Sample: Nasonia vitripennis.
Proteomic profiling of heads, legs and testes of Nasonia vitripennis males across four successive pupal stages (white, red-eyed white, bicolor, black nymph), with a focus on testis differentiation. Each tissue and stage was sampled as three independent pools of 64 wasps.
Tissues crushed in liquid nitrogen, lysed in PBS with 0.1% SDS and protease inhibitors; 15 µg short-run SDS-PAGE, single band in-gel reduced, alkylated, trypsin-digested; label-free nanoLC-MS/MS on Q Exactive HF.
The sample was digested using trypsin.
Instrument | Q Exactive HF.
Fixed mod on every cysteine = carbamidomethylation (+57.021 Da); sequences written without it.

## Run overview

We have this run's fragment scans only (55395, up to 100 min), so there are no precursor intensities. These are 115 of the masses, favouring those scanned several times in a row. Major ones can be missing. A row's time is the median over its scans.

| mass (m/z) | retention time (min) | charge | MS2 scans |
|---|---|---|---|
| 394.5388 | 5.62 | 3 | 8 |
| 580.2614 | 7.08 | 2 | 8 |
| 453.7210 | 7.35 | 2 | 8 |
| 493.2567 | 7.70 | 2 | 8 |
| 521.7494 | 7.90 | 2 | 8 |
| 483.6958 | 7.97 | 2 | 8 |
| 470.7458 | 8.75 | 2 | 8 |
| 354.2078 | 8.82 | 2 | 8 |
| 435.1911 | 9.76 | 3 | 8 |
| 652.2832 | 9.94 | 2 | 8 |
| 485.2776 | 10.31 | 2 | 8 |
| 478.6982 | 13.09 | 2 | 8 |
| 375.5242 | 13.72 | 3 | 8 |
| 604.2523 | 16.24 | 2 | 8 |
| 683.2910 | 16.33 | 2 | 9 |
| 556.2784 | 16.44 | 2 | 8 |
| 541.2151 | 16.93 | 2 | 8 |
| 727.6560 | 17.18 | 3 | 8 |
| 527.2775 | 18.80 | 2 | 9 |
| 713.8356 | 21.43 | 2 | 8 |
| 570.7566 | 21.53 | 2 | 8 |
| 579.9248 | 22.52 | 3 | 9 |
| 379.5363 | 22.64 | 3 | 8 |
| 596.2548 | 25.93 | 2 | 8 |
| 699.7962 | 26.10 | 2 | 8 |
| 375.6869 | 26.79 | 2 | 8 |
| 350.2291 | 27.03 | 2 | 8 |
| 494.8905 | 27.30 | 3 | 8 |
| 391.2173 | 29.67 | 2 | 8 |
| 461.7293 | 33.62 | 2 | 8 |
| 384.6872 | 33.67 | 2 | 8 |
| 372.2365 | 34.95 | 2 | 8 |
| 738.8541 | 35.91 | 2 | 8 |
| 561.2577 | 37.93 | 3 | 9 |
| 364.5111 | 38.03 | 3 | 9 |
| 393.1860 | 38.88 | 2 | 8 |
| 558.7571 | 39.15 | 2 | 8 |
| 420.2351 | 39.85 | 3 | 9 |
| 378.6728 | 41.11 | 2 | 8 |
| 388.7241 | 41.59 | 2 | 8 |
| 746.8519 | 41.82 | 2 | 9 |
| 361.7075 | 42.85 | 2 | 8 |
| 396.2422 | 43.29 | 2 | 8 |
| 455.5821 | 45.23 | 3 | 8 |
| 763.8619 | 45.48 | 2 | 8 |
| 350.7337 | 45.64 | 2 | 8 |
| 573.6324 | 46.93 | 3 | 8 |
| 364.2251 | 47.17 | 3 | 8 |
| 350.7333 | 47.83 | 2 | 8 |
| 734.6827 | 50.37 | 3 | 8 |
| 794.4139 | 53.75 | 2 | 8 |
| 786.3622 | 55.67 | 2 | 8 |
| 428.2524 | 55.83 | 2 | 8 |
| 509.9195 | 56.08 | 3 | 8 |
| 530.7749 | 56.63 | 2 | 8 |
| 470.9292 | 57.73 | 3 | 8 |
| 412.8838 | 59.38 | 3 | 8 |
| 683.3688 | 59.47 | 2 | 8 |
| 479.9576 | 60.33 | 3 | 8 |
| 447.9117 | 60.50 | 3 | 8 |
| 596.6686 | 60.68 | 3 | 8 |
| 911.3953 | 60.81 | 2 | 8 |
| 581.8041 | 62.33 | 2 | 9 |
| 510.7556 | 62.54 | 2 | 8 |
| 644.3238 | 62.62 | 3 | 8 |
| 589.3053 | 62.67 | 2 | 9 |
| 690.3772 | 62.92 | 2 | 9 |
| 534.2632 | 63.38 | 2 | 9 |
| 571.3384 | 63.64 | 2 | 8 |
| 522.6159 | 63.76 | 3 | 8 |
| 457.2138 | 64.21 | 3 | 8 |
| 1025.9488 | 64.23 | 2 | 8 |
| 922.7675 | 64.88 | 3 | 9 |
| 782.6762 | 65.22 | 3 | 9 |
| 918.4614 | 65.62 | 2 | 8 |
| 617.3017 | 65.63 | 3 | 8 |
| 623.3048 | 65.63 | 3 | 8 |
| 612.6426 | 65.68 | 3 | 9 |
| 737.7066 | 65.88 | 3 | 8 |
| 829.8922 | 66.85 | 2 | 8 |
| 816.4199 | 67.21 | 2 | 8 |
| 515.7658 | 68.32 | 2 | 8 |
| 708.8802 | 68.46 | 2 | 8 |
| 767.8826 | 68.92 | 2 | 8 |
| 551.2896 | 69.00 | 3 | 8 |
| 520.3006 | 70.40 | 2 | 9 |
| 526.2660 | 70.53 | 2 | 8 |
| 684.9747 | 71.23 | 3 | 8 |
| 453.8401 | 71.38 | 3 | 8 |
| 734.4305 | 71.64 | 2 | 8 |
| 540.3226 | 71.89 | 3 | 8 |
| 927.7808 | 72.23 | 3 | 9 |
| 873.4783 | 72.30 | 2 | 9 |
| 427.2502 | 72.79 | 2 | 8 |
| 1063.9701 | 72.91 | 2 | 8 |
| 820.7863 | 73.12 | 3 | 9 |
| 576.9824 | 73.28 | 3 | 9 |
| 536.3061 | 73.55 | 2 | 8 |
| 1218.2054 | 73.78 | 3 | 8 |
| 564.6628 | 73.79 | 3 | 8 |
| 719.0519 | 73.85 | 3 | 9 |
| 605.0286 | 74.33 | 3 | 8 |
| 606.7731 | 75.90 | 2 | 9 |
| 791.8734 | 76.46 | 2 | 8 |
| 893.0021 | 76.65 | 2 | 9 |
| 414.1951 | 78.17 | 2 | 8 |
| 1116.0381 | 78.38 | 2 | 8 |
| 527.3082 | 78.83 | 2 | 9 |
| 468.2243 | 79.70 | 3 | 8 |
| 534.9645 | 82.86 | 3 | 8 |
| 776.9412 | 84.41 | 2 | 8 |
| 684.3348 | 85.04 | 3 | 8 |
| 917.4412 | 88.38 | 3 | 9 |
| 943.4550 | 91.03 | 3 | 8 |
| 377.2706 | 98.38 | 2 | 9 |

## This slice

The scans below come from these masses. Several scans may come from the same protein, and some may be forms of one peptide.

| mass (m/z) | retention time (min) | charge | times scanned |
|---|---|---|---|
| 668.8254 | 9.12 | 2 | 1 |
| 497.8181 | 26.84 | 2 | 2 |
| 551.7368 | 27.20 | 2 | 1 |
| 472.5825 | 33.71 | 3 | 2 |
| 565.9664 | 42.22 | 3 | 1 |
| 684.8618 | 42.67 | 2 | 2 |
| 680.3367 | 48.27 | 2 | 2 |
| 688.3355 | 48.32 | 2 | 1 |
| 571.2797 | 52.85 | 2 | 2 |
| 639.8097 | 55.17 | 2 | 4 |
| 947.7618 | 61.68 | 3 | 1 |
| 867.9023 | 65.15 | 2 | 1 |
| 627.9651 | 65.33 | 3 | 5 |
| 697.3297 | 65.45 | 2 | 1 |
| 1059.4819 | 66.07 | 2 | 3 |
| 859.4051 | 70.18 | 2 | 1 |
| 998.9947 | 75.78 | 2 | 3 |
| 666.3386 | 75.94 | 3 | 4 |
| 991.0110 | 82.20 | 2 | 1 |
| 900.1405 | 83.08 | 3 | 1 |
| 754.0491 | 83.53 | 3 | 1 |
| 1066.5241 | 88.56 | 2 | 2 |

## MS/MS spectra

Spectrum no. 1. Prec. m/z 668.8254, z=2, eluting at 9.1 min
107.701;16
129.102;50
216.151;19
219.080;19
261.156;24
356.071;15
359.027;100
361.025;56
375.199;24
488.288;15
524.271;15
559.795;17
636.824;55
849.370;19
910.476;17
Peptide candidates: {"AM(+15.99)AHGDHIINNK": "99%"}
Identified fragments: y1-H2O (129.102), b2 (219.080), y2 (261.156), y3 (375.199), y4 (488.288), y9^2 (524.271), y10^2 (559.795), precursor-CH4SO^2 (636.824), b8 (849.370), y8 (910.476)

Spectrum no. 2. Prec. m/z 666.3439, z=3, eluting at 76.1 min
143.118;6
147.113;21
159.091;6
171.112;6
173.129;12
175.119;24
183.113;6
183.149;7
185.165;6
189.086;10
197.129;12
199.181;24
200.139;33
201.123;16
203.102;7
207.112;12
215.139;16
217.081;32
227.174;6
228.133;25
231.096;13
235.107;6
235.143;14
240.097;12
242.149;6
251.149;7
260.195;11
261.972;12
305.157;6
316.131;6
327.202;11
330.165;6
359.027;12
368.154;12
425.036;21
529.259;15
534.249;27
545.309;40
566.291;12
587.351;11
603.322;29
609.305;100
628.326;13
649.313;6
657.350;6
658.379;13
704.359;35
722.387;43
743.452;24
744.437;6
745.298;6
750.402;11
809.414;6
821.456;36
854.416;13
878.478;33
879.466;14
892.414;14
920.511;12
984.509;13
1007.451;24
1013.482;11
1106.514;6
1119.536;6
Peptide candidates: {"SEIQAVEQQYVIPAM(+15.99)FK": "90%"}
Identified fragments: y1 (147.113), a2 (189.086), b2 (217.081), y5^2 (305.157), int. PAM(+15.99) (316.131), b3 (330.165), b5 (529.259), y5-CH4SO (545.309), y5 (609.305), b6 (628.326), y6 (722.387), y7 (821.456), y8 (984.509), b9 (1013.482)

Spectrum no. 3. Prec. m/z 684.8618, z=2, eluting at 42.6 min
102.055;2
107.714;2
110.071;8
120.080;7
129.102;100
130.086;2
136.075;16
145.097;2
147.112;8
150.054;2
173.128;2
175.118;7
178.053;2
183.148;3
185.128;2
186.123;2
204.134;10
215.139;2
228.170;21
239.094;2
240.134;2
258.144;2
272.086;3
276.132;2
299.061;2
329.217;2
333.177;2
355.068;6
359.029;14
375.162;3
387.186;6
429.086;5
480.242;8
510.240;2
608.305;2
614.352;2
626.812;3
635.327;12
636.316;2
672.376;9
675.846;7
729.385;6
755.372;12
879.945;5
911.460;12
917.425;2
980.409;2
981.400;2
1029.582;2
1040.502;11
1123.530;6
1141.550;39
Peptide candidates: {"VKTEGVFQFEGK": "99%"}
Identified fragments: immonium E (102.055), immonium F (120.080), y1-H2O (129.102), y1-NH3 (130.086), y1 (147.112), y2-H2O (186.123), y2 (204.134), b2 (228.170), int. FQ (276.132), b3 (329.217), y3 (333.177), int. TEGV (387.186), y4 (480.242), y5 (608.305), b6 (614.352), y11-NH3^2 (626.812), y11^2 (635.327), y6 (755.372), y8 (911.460), y9 (1040.502), y10-H2O (1123.530), y10 (1141.550)

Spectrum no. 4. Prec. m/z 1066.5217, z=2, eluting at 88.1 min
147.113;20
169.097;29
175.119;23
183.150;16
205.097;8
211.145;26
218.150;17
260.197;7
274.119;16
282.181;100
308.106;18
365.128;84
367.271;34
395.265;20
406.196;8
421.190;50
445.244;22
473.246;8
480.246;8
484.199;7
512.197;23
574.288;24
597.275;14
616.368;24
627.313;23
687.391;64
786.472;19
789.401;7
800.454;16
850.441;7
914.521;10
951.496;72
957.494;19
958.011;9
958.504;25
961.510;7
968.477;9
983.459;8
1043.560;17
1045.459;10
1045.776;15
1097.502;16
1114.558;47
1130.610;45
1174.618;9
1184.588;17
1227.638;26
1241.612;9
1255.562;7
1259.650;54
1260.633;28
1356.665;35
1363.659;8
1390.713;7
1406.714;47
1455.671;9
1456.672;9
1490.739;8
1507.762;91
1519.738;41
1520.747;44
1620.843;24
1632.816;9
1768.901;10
Peptide candidates: {"GFCFITFESEQVANELLK": "99%"}
Identified fragments: y1 (147.113), b2 (205.097), y2 (260.197), b3 (365.128), int. CFI (421.190), a4 (484.199), b4 (512.197), y5 (616.368), y7 (786.472), y8 (914.521), y10 (1130.610), y11 (1259.650), y12 (1406.714), y13-NH3 (1490.739), y13 (1507.762), y14 (1620.843)

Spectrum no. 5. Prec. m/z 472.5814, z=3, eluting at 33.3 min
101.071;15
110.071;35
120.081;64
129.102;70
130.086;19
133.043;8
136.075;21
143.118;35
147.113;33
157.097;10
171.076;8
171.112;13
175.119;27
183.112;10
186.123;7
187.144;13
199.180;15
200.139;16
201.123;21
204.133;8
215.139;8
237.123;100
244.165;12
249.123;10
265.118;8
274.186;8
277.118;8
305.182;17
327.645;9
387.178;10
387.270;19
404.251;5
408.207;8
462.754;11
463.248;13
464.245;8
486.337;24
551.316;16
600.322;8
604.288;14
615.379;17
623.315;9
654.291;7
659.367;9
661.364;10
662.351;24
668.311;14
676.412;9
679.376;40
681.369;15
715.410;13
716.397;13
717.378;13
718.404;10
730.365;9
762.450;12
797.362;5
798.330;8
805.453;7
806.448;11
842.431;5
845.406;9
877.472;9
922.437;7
Peptide candidates: {"TDKGHDFEVIVR": "99%"}
Identified fragments: immonium H (110.071), immonium F (120.081), y1 (175.119), y2 (274.186), b6^2 (327.645), y3 (387.270), y4 (486.337), y10^2 (600.322), y5 (615.379), b6 (654.291), y6 (762.450), y7 (877.472)

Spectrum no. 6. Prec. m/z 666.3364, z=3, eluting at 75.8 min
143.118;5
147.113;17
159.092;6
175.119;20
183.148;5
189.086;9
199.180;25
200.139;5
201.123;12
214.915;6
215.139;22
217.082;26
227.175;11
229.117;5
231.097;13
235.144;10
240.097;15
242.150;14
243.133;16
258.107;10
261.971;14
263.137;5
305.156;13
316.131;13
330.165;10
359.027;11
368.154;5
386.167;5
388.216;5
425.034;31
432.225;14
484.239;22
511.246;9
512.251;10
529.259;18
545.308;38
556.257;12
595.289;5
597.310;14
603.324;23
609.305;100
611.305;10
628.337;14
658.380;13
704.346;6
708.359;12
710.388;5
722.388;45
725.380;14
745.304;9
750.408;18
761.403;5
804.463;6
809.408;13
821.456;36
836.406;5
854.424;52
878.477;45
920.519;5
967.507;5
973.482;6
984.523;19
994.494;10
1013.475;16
Same precursor as scan 2 and at about the same time. Recurring here: scan 2's b6, b9, y1, y5, y5^2, y6, y7 and y8.
Peptide candidates: {"SEIQAVEQQYVIPAM(+15.99)FK": "90%"}
Identified fragments: y1 (147.113), a2 (189.086), b2 (217.082), y5^2 (305.156), int. PAM(+15.99) (316.131), b3 (330.165), int. EQQ-H2O (368.154), int. EQQ (386.167), b5-H2O (511.246), y4 (512.251), b5 (529.259), y5-CH4SO (545.308), y5 (609.305), b6-NH3 (611.305), b6 (628.337), y6 (722.388), y7 (821.456), y8-CH4SO (920.519), y8 (984.523), b9 (1013.475)

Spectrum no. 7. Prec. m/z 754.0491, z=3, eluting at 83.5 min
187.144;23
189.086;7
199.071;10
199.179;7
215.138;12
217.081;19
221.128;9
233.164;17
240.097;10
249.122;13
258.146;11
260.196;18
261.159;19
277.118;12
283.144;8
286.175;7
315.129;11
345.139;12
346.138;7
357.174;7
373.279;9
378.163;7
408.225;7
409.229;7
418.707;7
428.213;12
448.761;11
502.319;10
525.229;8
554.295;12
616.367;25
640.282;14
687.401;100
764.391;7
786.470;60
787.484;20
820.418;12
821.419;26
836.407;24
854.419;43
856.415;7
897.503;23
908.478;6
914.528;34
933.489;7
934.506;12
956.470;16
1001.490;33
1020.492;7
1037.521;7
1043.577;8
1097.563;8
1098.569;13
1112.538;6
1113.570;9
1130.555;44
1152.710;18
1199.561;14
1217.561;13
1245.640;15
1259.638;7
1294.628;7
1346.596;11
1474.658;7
Against scan 4, this peptide measures about 128.10 Da heavier. Recurring here: scan 4's y2, y5, y7, y8 and y11. Moved by the same mass: scan 4's b4 to 640.282 (b5 here).
Peptide candidates: {"KGFCFITFESEQVANELLK": "99%"}
Identified fragments: y3^2 (187.144), int. ES-CO (189.086), int. ES-H2O (199.071), int. IT (215.138), int. ES (217.081), int. TF-CO (221.128), int. FI-CO (233.164), int. TF (249.122), y2 (260.196), int. FI (261.159), int. FE (277.118), int. ANE (315.129), int. SEQ (345.139), int. EQV (357.174), y3 (373.279), int. TFE (378.163), b7-H2O^2 (418.707), int. EQVA (428.213), y8-H2O^2 (448.761), y4 (502.319), y5 (616.367), b5 (640.282), y6 (687.401), y7 (786.470), b7-H2O (836.407), b7 (854.419), y8-NH3 (897.503), y8 (914.528), b8 (1001.490), y9 (1043.577), y10-NH3 (1113.570), b10-H2O (1199.561), b10 (1217.561), y11 (1259.638), b11 (1346.596), b12 (1474.658)

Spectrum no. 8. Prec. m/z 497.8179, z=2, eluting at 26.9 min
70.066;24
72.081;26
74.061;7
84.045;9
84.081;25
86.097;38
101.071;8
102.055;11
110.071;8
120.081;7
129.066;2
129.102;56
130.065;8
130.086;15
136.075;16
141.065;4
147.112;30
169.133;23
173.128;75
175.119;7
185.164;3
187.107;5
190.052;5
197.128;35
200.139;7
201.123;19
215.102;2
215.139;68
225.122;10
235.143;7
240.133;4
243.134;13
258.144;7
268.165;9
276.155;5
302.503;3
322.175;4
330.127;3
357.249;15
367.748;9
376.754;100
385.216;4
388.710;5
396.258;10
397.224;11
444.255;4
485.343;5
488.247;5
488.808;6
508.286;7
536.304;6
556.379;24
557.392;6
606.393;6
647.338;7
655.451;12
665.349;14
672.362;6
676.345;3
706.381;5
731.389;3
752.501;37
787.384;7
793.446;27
Peptide candidates: {"ELPVAKPIK": "99%"}
Identified fragments: immonium P (70.066), immonium V (72.081), immonium E-H2O (84.045), immonium K-NH3 (84.081), immonium L/I (86.097), a1 (102.055), y1-H2O (129.102), y1-NH3 (130.086), y1 (147.112), int. PV-CO (169.133), int. PV (197.128), int. AK (200.139), a2 (215.139), b2-H2O (225.122), b2 (243.134), int. PVA (268.165), b3-H2O (322.175), y3 (357.249), y7^2 (376.754), int. PVAK (396.258), y4 (485.343), precursor-H2O^2 (488.808), y5 (556.379), int. PVAKPI (606.393), y6 (655.451), y7 (752.501)

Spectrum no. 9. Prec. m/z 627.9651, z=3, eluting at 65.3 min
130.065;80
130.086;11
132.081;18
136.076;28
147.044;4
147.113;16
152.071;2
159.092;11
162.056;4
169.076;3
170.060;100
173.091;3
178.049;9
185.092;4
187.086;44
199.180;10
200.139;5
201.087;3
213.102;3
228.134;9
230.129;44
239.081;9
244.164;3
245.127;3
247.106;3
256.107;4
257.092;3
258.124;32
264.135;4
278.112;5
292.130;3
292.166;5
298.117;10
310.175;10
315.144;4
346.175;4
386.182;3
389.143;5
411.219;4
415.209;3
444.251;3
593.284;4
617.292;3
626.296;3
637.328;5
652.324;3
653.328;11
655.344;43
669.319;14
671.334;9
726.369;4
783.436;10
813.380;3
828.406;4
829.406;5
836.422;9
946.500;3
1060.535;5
Peptide candidates: unassigned

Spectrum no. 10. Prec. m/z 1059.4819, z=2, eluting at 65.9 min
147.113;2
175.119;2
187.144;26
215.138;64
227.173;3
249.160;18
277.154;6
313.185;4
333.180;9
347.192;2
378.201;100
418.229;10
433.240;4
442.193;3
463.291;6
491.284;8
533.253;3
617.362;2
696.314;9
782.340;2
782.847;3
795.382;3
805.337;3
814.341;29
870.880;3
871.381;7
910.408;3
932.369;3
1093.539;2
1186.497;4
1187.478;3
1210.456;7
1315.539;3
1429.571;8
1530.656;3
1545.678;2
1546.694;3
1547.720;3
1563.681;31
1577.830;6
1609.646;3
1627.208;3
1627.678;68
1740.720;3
Peptide candidates: {"TIYIPTNEEM(+15.99)DVYDAAEK": "99%"}
Identified fragments: y1 (147.113), a2 (187.144), b2 (215.138), int. IY-CO (249.160), int. IY (277.154), y3 (347.192), b3 (378.201), y4 (418.229), int. PTNE (442.193), a4 (463.291), b4 (491.284), y5 (533.253), y6 (696.314), y14-CH4SO^2 (782.340), y14-CH4SO^2 M+1 (782.847), y7 (795.382), y14-H2O^2 (805.337), y14^2 (814.341), y15^2 (870.880), y8 (910.408), y10 (1186.497), y11 (1315.539), y12 (1429.571), y14-CH4SO (1563.681), y14-H2O (1609.646), y14 (1627.678)

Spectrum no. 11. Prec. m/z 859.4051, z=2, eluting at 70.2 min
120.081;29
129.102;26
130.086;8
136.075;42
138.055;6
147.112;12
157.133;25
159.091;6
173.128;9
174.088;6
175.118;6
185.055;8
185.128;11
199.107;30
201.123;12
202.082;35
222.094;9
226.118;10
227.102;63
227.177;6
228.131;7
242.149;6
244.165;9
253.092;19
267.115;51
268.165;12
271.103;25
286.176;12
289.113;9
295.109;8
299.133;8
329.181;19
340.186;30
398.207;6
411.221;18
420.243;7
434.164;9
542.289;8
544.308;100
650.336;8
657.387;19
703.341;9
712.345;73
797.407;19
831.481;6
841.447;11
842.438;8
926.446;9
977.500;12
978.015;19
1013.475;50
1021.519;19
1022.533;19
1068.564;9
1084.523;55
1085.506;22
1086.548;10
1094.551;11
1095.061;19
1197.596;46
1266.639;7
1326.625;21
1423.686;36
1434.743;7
Peptide candidates: {"MYPELASEFTESSVK": "99%"}
Identified fragments: immonium F (120.081), y1-H2O (129.102), y1-NH3 (130.086), immonium Y (136.075), y1 (147.112), a2 (267.115), b2 (295.109), int. PEL (340.186), int. PELA (411.221), y4 (420.243), y6 (650.336), y13-H2O^2 (703.341), y13^2 (712.345), y7 (797.407), y8 (926.446), y9 (1013.475), y10 (1084.523), y11 (1197.596), y12 (1326.625), y13 (1423.686)

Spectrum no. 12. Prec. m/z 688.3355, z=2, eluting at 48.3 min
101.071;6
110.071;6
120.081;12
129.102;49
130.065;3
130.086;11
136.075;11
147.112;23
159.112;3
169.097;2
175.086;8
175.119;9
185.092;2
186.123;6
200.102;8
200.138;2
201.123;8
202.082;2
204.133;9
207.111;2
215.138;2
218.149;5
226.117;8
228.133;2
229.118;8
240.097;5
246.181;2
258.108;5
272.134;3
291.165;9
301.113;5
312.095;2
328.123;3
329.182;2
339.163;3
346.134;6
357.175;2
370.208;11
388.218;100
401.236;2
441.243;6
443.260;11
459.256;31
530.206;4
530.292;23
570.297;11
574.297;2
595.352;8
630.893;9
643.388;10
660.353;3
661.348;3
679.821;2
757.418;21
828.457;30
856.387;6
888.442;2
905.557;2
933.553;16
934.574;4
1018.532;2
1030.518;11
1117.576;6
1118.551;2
Peptide candidates: {"GSNSW(+15.99)ANLAAPSGK": "90%"}
Identified fragments: y1-H2O (129.102), y1-NH3 (130.086), y1 (147.112), int. AP (169.097), int. PS (185.092), y2-H2O (186.123), int. NL-CO (200.138), int. SN (202.082), y2 (204.133), int. NL (228.133), y3 (291.165), b4-H2O (328.123), b4 (346.134), y4-H2O (370.208), y4 (388.218), y5-H2O (441.243), y5 (459.256), y6 (530.292), precursor-NH3^2 (679.821), y8 (757.418), y9 (828.457), y10 (1030.518)

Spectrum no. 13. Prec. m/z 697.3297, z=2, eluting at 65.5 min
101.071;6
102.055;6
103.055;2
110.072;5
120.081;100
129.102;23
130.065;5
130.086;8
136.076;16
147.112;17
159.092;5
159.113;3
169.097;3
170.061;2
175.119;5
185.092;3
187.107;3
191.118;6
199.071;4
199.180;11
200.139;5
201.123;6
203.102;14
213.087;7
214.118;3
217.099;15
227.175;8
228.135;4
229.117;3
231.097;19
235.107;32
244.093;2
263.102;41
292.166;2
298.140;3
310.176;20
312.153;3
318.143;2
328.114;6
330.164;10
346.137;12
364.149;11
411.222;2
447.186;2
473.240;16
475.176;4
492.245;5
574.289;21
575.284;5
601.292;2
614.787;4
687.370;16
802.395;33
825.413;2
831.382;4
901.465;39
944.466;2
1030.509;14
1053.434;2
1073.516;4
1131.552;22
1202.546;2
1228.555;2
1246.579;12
Peptide candidates: {"FDTEVDLTYYK": "99%"}
Identified fragments: immonium E (102.055), immonium F (120.081), y1-H2O (129.102), y1-NH3 (130.086), immonium Y (136.076), y1 (147.112), int. EV-CO (201.123), int. TE-CO (203.102), int. TE-H2O (213.087), int. EV (229.117), int. TE (231.097), a2 (235.107), b2 (263.102), y2-H2O (292.166), y2 (310.176), int. TEV-H2O (312.153), int. TEV (330.164), b3-H2O (346.137), b3 (364.149), y3 (473.240), b4-H2O (475.176), y4 (574.289), y10-H2O^2 (614.787), y5 (687.370), y6 (802.395), y7 (901.465), y8 (1030.509), y9 (1131.552), y10 (1246.579)
Probably co-isolated: VSELADQFEELETTTHDK, charge 3, m/z 698.00; its peaks: b2 (187.107), y5 (601.292), y7 (831.382), y8 (944.466), y9 (1073.516), y10 (1202.546)

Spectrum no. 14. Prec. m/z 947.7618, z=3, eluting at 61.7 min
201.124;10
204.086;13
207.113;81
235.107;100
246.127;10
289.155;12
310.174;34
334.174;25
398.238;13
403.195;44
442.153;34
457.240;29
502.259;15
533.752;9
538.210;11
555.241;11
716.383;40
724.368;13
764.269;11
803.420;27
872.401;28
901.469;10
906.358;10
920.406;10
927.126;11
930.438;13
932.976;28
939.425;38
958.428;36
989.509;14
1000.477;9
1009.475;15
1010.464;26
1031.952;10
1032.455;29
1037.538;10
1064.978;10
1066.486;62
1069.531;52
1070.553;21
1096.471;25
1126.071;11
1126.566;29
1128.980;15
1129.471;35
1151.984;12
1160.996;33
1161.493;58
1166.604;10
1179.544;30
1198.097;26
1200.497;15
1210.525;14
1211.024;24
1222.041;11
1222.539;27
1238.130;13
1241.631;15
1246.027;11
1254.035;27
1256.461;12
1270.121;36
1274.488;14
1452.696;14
Peptide candidates: {"AYVSVEEM(+15.99)GDQYCLLGPYKENCAK isolated at M+1": "90%"}
Identified fragments: y2-NH3 (201.124), a2 (207.113), b2 (235.107), b3 (334.174), b4-H2O (403.195), b5-H2O (502.259), y9^2 (533.752), y14^2 (872.401), y16^2 (958.428), y8 (1009.475), y17^2 (1031.952), y17^2 M+1 (1032.455), y9 (1066.486), y18^2 (1096.471), y19-H2O^2 (1151.984), y19^2 (1160.996), b11-CH4SO (1161.493), y20^2 (1210.525), y20^2 M+1 (1211.024), y21-CH4SO^2 (1222.041), y21-CH4SO^2 M+1 (1222.539), y21^2 (1254.035), y12 (1452.696)

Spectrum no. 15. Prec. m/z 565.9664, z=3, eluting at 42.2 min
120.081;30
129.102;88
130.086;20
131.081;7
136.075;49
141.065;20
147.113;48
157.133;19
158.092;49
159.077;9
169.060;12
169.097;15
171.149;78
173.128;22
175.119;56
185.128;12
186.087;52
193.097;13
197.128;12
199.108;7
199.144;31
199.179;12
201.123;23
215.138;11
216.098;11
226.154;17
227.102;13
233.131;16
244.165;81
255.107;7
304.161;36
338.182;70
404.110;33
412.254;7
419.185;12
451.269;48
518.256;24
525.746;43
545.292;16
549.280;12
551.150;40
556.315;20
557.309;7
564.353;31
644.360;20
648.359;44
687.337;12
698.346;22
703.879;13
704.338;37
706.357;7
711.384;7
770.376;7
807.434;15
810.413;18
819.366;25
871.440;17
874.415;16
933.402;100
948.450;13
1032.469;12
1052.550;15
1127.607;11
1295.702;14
Peptide candidates: {"NASQPAFTTHVQGLPK": "90%"}
Identified fragments: immonium F (120.081), y1-H2O (129.102), y1-NH3 (130.086), y1 (147.113), a2 (158.092), b2-NH3 (169.060), b2 (186.087), y2-H2O (226.154), y2 (244.165), b3-H2O (255.107), int. THV (338.182), y12^2 (648.359), y13-NH3^2 (703.879), y10 (1127.607), y12 (1295.702)
Probably co-isolated: VVNDWVDER, charge 2, m/z 566.27; its peaks: y1 (175.119), b2 (199.144), y2 (304.161), y3 (419.185), y4 (518.256), y5 (704.338), y6 (819.366), y7 (933.402), y8 (1032.469)

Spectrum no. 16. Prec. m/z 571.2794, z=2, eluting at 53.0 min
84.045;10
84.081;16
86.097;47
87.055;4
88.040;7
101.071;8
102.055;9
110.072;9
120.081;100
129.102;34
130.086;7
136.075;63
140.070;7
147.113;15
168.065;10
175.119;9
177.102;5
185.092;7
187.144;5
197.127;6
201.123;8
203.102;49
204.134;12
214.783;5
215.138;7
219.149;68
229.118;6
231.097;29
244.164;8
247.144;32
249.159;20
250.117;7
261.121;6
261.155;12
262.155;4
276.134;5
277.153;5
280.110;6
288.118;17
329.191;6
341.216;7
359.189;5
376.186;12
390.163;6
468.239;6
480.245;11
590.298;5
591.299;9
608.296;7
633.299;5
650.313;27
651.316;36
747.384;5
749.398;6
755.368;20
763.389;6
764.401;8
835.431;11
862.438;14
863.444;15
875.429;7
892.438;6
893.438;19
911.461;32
Compared with scan 3, this peptide measures about 227.16 Da lighter. Recurring here: that scan's y1, y2, y4, y6 and y8.
Peptide candidates: {"TEGVFQFEGK": "99%"}
Identified fragments: immonium E-H2O (84.045), immonium K-NH3 (84.081), immonium Q (101.071), immonium E (102.055), immonium F (120.081), y1-H2O (129.102), y1-NH3 (130.086), y1 (147.113), a2 (203.102), y2 (204.134), b2 (231.097), b3 (288.118), y4 (480.245), y5-H2O (590.298), y6 (755.368), y8 (911.461)

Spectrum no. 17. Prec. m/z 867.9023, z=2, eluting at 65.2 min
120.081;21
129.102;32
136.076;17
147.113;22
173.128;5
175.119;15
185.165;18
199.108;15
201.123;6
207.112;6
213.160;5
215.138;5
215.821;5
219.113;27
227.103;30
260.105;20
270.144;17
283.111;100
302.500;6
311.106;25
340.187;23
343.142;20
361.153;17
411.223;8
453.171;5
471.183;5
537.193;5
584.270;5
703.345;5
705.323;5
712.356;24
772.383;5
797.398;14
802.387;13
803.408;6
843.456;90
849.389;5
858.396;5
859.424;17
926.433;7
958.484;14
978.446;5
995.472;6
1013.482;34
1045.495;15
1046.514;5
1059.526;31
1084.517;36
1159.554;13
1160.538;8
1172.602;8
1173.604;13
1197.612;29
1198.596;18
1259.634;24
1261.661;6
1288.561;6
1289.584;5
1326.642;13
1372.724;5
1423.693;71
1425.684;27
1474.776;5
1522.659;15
Peptide candidates: {"M(+15.99)YPELASEFTESSVK isolated at M+1": "99%"}
Identified fragments: immonium F (120.081), y1-H2O (129.102), immonium Y (136.076), y1 (147.113), a2 (283.111), b2 (311.106), int. PEL (340.187), int. PELA (411.223), b4 (537.193), y13-H2O^2 (703.345), y13^2 (712.356), y7 (797.398), precursor-H2O^2 (858.396), y8 (926.433), y9-H2O (995.472), y9 (1013.482), y10 (1084.517), y11 (1197.612), y12 (1326.642), y13 (1423.693)

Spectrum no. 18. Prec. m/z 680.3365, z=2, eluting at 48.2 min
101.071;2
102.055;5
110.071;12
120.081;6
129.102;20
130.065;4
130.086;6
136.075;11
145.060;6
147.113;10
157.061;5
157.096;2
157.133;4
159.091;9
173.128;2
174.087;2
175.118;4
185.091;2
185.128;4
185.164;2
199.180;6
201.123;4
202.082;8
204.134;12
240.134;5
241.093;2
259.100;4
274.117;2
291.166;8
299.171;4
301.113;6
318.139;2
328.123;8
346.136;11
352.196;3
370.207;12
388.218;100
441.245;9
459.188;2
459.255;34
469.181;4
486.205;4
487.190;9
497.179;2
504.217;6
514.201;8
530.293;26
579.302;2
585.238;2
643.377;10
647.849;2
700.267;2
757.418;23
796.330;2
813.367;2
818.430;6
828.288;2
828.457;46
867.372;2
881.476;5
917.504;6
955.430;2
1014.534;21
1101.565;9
Against scan 12, this peptide measures about 16.00 Da lighter. The peaks in common include scan 12's y1, y2, y3, y4, y5, y6, y8 and y9. Shifted by that mass: that scan's y10 to 1014.534.
Peptide candidates: {"GSNSWANLAAPSGK": "99%"}
Identified fragments: y1-H2O (129.102), y1-NH3 (130.086), b2 (145.060), y1 (147.113), int. PS-CO (157.096), int. LA-CO (157.133), immonium W (159.091), int. SN-CO (174.087), int. PS (185.091), int. LA (185.128), int. SN (202.082), y2 (204.134), int. AAP (240.134), b3-H2O (241.093), b3 (259.100), int. SW (274.117), y3 (291.166), int. ANL (299.171), a4 (318.139), b4-H2O (328.123), b4 (346.136), y4-H2O (370.207), y4 (388.218), y5-H2O (441.245), y5 (459.255), b5-H2O (514.201), y6 (530.293), b6-H2O (585.238), y7 (643.377), b7-NH3 (700.267), y8 (757.418), y9 (828.457), b10-NH3 (955.430), y10 (1014.534), y11 (1101.565)

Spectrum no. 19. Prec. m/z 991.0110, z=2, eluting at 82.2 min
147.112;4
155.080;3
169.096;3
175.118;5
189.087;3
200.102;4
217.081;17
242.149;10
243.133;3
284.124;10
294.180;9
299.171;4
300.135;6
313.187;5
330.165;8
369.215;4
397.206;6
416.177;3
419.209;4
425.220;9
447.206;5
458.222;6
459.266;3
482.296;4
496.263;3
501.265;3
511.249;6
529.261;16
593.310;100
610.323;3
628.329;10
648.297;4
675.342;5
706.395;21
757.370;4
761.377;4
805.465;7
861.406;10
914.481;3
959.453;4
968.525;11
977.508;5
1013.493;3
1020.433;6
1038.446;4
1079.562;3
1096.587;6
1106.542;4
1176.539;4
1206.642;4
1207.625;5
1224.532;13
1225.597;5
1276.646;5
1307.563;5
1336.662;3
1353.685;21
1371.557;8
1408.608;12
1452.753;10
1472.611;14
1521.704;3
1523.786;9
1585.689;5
Relative to scan 6, the neutral mass is about 15.98 Da lighter. Recurring here: that scan's b2, b3, b5, b6, b9 and y1. Moved by the same mass: scan 6's y4 to 496.263, y5 to 593.310, y6 to 706.395, y7 to 805.465, y8 to 968.525.
Peptide candidates: {"SEIQAVEQQYVIPAMFK": "99%"}
Identified fragments: y1 (147.112), int. PA (169.096), a2 (189.087), int. QA (200.102), b2 (217.081), int. IQ (242.149), int. EI (243.133), y2 (294.180), int. QAV (299.171), int. PAM (300.135), int. IQA (313.187), b3 (330.165), y3 (425.220), int. PAMF (447.206), b4 (458.222), y4 (496.263), a5 (501.265), b5-H2O (511.249), b5 (529.261), y5 (593.310), b6-H2O (610.323), b6 (628.329), y6 (706.395), b7 (757.370), y7 (805.465), y8 (968.525), b9 (1013.493), y9-NH3 (1079.562), y9 (1096.587), y10-NH3 (1207.625), y11-NH3 (1336.662), y11 (1353.685), y12 (1452.753), y13 (1523.786)

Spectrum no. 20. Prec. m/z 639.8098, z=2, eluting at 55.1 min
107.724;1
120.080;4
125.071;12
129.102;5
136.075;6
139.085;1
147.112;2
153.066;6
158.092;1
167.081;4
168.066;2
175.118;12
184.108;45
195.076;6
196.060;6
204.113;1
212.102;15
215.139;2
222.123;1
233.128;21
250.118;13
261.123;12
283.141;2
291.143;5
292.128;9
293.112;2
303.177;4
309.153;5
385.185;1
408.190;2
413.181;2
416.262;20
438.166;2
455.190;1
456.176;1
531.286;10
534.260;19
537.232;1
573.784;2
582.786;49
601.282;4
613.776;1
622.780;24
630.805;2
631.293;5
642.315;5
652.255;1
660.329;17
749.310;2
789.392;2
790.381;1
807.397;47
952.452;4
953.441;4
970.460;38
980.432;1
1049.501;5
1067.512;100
Peptide candidates: {"NPPYFEDLQR": "99%"}
Identified fragments: immonium F (120.080), immonium Y (136.075), y1-NH3 (158.092), y1 (175.118), a2 (184.108), b2-NH3 (195.076), b2 (212.102), int. PY-CO (233.128), int. PY (261.123), b3-H2O (291.143), b3-NH3 (292.128), y2 (303.177), b3 (309.153), int. PYF (408.190), y3 (416.262), b4-NH3 (455.190), y4 (531.286), y8^2 (534.260), int. PYFE (537.232), y9-H2O^2 (573.784), y9^2 (582.786), precursor-H2O^2 (630.805), precursor-NH3^2 (631.293), y5-H2O (642.315), int. PYFED (652.255), y5 (660.329), int. PPYFED (749.310), y6-H2O (789.392), y6 (807.397), y7-H2O (952.452), y7-NH3 (953.441), y7 (970.460), y8-H2O (1049.501), y8 (1067.512)

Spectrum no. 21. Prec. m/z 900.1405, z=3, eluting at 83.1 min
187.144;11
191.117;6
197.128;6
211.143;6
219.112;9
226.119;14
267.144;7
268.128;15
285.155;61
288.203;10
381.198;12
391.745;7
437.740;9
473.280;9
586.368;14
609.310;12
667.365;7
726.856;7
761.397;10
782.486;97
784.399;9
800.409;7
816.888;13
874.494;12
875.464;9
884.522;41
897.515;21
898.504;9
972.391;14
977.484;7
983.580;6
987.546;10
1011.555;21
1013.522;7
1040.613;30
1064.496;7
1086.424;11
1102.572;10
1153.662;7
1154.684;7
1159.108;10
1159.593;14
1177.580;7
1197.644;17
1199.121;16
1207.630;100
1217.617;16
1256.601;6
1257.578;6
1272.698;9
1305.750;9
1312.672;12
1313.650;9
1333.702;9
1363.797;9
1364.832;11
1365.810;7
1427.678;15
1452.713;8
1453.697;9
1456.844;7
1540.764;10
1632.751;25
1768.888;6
Peptide candidates: {"NGLPPITTHNIIDDWNDPVLNAIR": "99%"}
Identified fragments: int. PV (197.128), int. LP (211.143), b3-H2O (267.144), b3-NH3 (268.128), b3 (285.155), y2 (288.203), y7^2 (391.745), y4 (473.280), y5 (586.368), y7 (782.486), y15-H2O^2 (875.464), y8 (897.515), y9 (1011.555), y20^2 (1159.108), y10 (1197.644), y21-NH3^2 (1199.121), y21^2 (1207.630), y11 (1312.672), y12 (1427.678), y13 (1540.764)

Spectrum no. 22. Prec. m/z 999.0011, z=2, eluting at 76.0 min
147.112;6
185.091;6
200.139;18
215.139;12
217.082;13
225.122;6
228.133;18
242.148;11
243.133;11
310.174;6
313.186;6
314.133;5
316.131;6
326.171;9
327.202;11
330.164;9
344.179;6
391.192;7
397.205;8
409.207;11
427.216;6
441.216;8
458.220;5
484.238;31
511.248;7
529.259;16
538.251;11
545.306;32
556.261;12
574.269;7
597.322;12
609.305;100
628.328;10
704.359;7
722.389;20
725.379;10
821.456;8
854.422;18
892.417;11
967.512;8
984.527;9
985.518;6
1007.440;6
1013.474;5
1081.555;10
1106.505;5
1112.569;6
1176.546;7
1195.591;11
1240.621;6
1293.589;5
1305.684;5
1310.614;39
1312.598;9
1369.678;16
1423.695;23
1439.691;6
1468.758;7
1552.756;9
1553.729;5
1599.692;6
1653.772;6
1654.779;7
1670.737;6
Same neutral mass as scan 6, in a different charge state and at about the same time. Shared peaks include scan 6's b3, b5, b6, y1, y5, y6, y7 and y8.
Peptide candidates: {"SEIQAVEQQYVIPAM(+15.99)FK": "90%"}
Identified fragments: y1 (147.112), b2 (217.082), int. IQA (313.186), int. PAM(+15.99) (316.131), b3 (330.164), y3 (441.216), b4 (458.220), b5-H2O (511.248), b5 (529.259), y5-CH4SO (545.306), y5 (609.305), b6 (628.328), y6 (722.389), y7 (821.456), y8 (984.527), y9 (1112.569), b10 (1176.546), y11-CH4SO (1305.684), y11 (1369.678), y12 (1468.758)
Probably co-isolated: ELTTEIDNNIEQISSYK, charge 2, m/z 998.99; its peaks: b2 (243.133), y2 (310.174), b3 (344.179), y3 (397.205), y4 (484.238), b5 (574.269), y5 (597.322), y6 (725.379), y7 (854.422), y8 (967.512), y9 (1081.555), y10 (1195.591), y11 (1310.614), y12 (1423.695)

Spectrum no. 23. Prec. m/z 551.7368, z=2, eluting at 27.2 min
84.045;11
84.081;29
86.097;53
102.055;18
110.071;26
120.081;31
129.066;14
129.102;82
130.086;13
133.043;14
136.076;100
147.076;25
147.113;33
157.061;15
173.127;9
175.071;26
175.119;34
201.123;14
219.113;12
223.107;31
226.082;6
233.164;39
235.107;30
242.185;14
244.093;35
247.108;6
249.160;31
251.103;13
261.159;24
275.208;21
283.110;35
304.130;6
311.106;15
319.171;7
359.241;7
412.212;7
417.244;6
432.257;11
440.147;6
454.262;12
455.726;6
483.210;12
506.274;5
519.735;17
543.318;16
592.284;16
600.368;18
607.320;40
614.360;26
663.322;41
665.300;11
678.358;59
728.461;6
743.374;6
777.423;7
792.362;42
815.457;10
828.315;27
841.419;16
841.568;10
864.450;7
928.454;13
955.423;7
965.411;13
Peptide candidates: {"M(+15.99)YEACLSGR": "99%"}
Identified fragments: immonium E-H2O (84.045), immonium L/I (86.097), immonium E (102.055), immonium C(cam) (133.043), immonium Y (136.076), y1 (175.119), b2-CH4SO (247.108), a2 (283.110), b2 (311.106), y3 (319.171), y4 (432.257), b3 (440.147), precursor-CH4SO^2 (519.735), y5 (592.284), y6 (663.322), y7 (792.362), y8 (955.423)
Probably co-isolated: SSSYATM(+15.99)ALR, charge 2, m/z 551.76; its peaks: b2 (175.071), y3 (359.241), y4 (506.274), y5 (607.320), y6 (678.358), y7 (841.419), y8 (928.454)

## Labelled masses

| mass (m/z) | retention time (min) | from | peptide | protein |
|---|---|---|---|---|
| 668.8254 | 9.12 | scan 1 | AM(+15.99)AHGDHIINNK | RRM domain-containing protein (A0A7M7LRB5) |
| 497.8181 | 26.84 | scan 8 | ELPVAKPIK | Cytoplasmic aconitate hydratase (A0A7M7TAC9) |
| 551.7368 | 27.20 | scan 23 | M(+15.99)YEACLSGR | Glycogen [starch] synthase (A0A7M7R231) |
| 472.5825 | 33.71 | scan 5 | TDKGHDFEVIVR | Cytoplasmic aconitate hydratase (A0A7M7TAC9) |
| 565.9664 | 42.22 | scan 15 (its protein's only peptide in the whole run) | NASQPAFTTHVQGLPK | Monocarboxylate transporter 3 (A0A7M7QC52) (rests on one peptide) |
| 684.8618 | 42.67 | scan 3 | VKTEGVFQFEGK | Cytoplasmic aconitate hydratase (A0A7M7TAC9) |
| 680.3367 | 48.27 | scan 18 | GSNSWANLAAPSGK | Cytoplasmic aconitate hydratase (A0A7M7TAC9) |
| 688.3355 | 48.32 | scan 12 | GSNSW(+15.99)ANLAAPSGK | Cytoplasmic aconitate hydratase (A0A7M7TAC9) |
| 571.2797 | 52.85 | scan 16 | TEGVFQFEGK | Cytoplasmic aconitate hydratase (A0A7M7TAC9) |
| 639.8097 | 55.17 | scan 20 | NPPYFEDLQR | Cytoplasmic aconitate hydratase (A0A7M7TAC9) |
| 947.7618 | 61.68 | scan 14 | AYVSVEEM(+15.99)GDQYCLLGPYKENCAK isolated at M+1 | Glycogen [starch] synthase (A0A7M7R231) |
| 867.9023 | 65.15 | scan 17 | M(+15.99)YPELASEFTESSVK isolated at M+1 | Glycogen [starch] synthase (A0A7M7R231) |
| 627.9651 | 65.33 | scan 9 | not assigned | - |
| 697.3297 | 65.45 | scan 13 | FDTEVDLTYYK | Cytoplasmic aconitate hydratase (A0A7M7TAC9) |
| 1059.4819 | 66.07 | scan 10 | TIYIPTNEEM(+15.99)DVYDAAEK | Cytoplasmic aconitate hydratase (A0A7M7TAC9) |
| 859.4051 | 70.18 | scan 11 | MYPELASEFTESSVK | Glycogen [starch] synthase (A0A7M7R231) |
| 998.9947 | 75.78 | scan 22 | SEIQAVEQQYVIPAM(+15.99)FK | Cytoplasmic aconitate hydratase (A0A7M7TAC9) |
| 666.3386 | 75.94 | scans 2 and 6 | SEIQAVEQQYVIPAM(+15.99)FK | Cytoplasmic aconitate hydratase (A0A7M7TAC9) |
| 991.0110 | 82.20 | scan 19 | SEIQAVEQQYVIPAMFK | Cytoplasmic aconitate hydratase (A0A7M7TAC9) |
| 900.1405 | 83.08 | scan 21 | NGLPPITTHNIIDDWNDPVLNAIR | Glycogen [starch] synthase (A0A7M7R231) |
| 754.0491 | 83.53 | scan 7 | KGFCFITFESEQVANELLK | RRM domain-containing protein (A0A7M7LRB5) |
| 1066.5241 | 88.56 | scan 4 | GFCFITFESEQVANELLK | RRM domain-containing protein (A0A7M7LRB5) |

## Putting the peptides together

- Scans 1, 4 and 7: 3 peptides of RRM domain-containing protein (100120768, A0A7M7LRB5). These scans cover residues 113-124 and 177-195 of its 358 residues.
- Scans 2, 3, 5, 6, 8, 10, 12, 13, 16, 18, 19, 20 and 22: 9 peptides of Cytoplasmic aconitate hydratase (A0A7M7TAC9). These scans cover residues 412-423, 597-613, 622-635, 648-666, 744-761 and 856-878 of its 891 residues.
- Scans 11, 14, 17, 21 and 23: 4 peptides of Glycogen [starch] synthase (A0A7M7R231). These scans cover residues 57-80, 415-423, 449-472 and 627-641 of its 691 residues.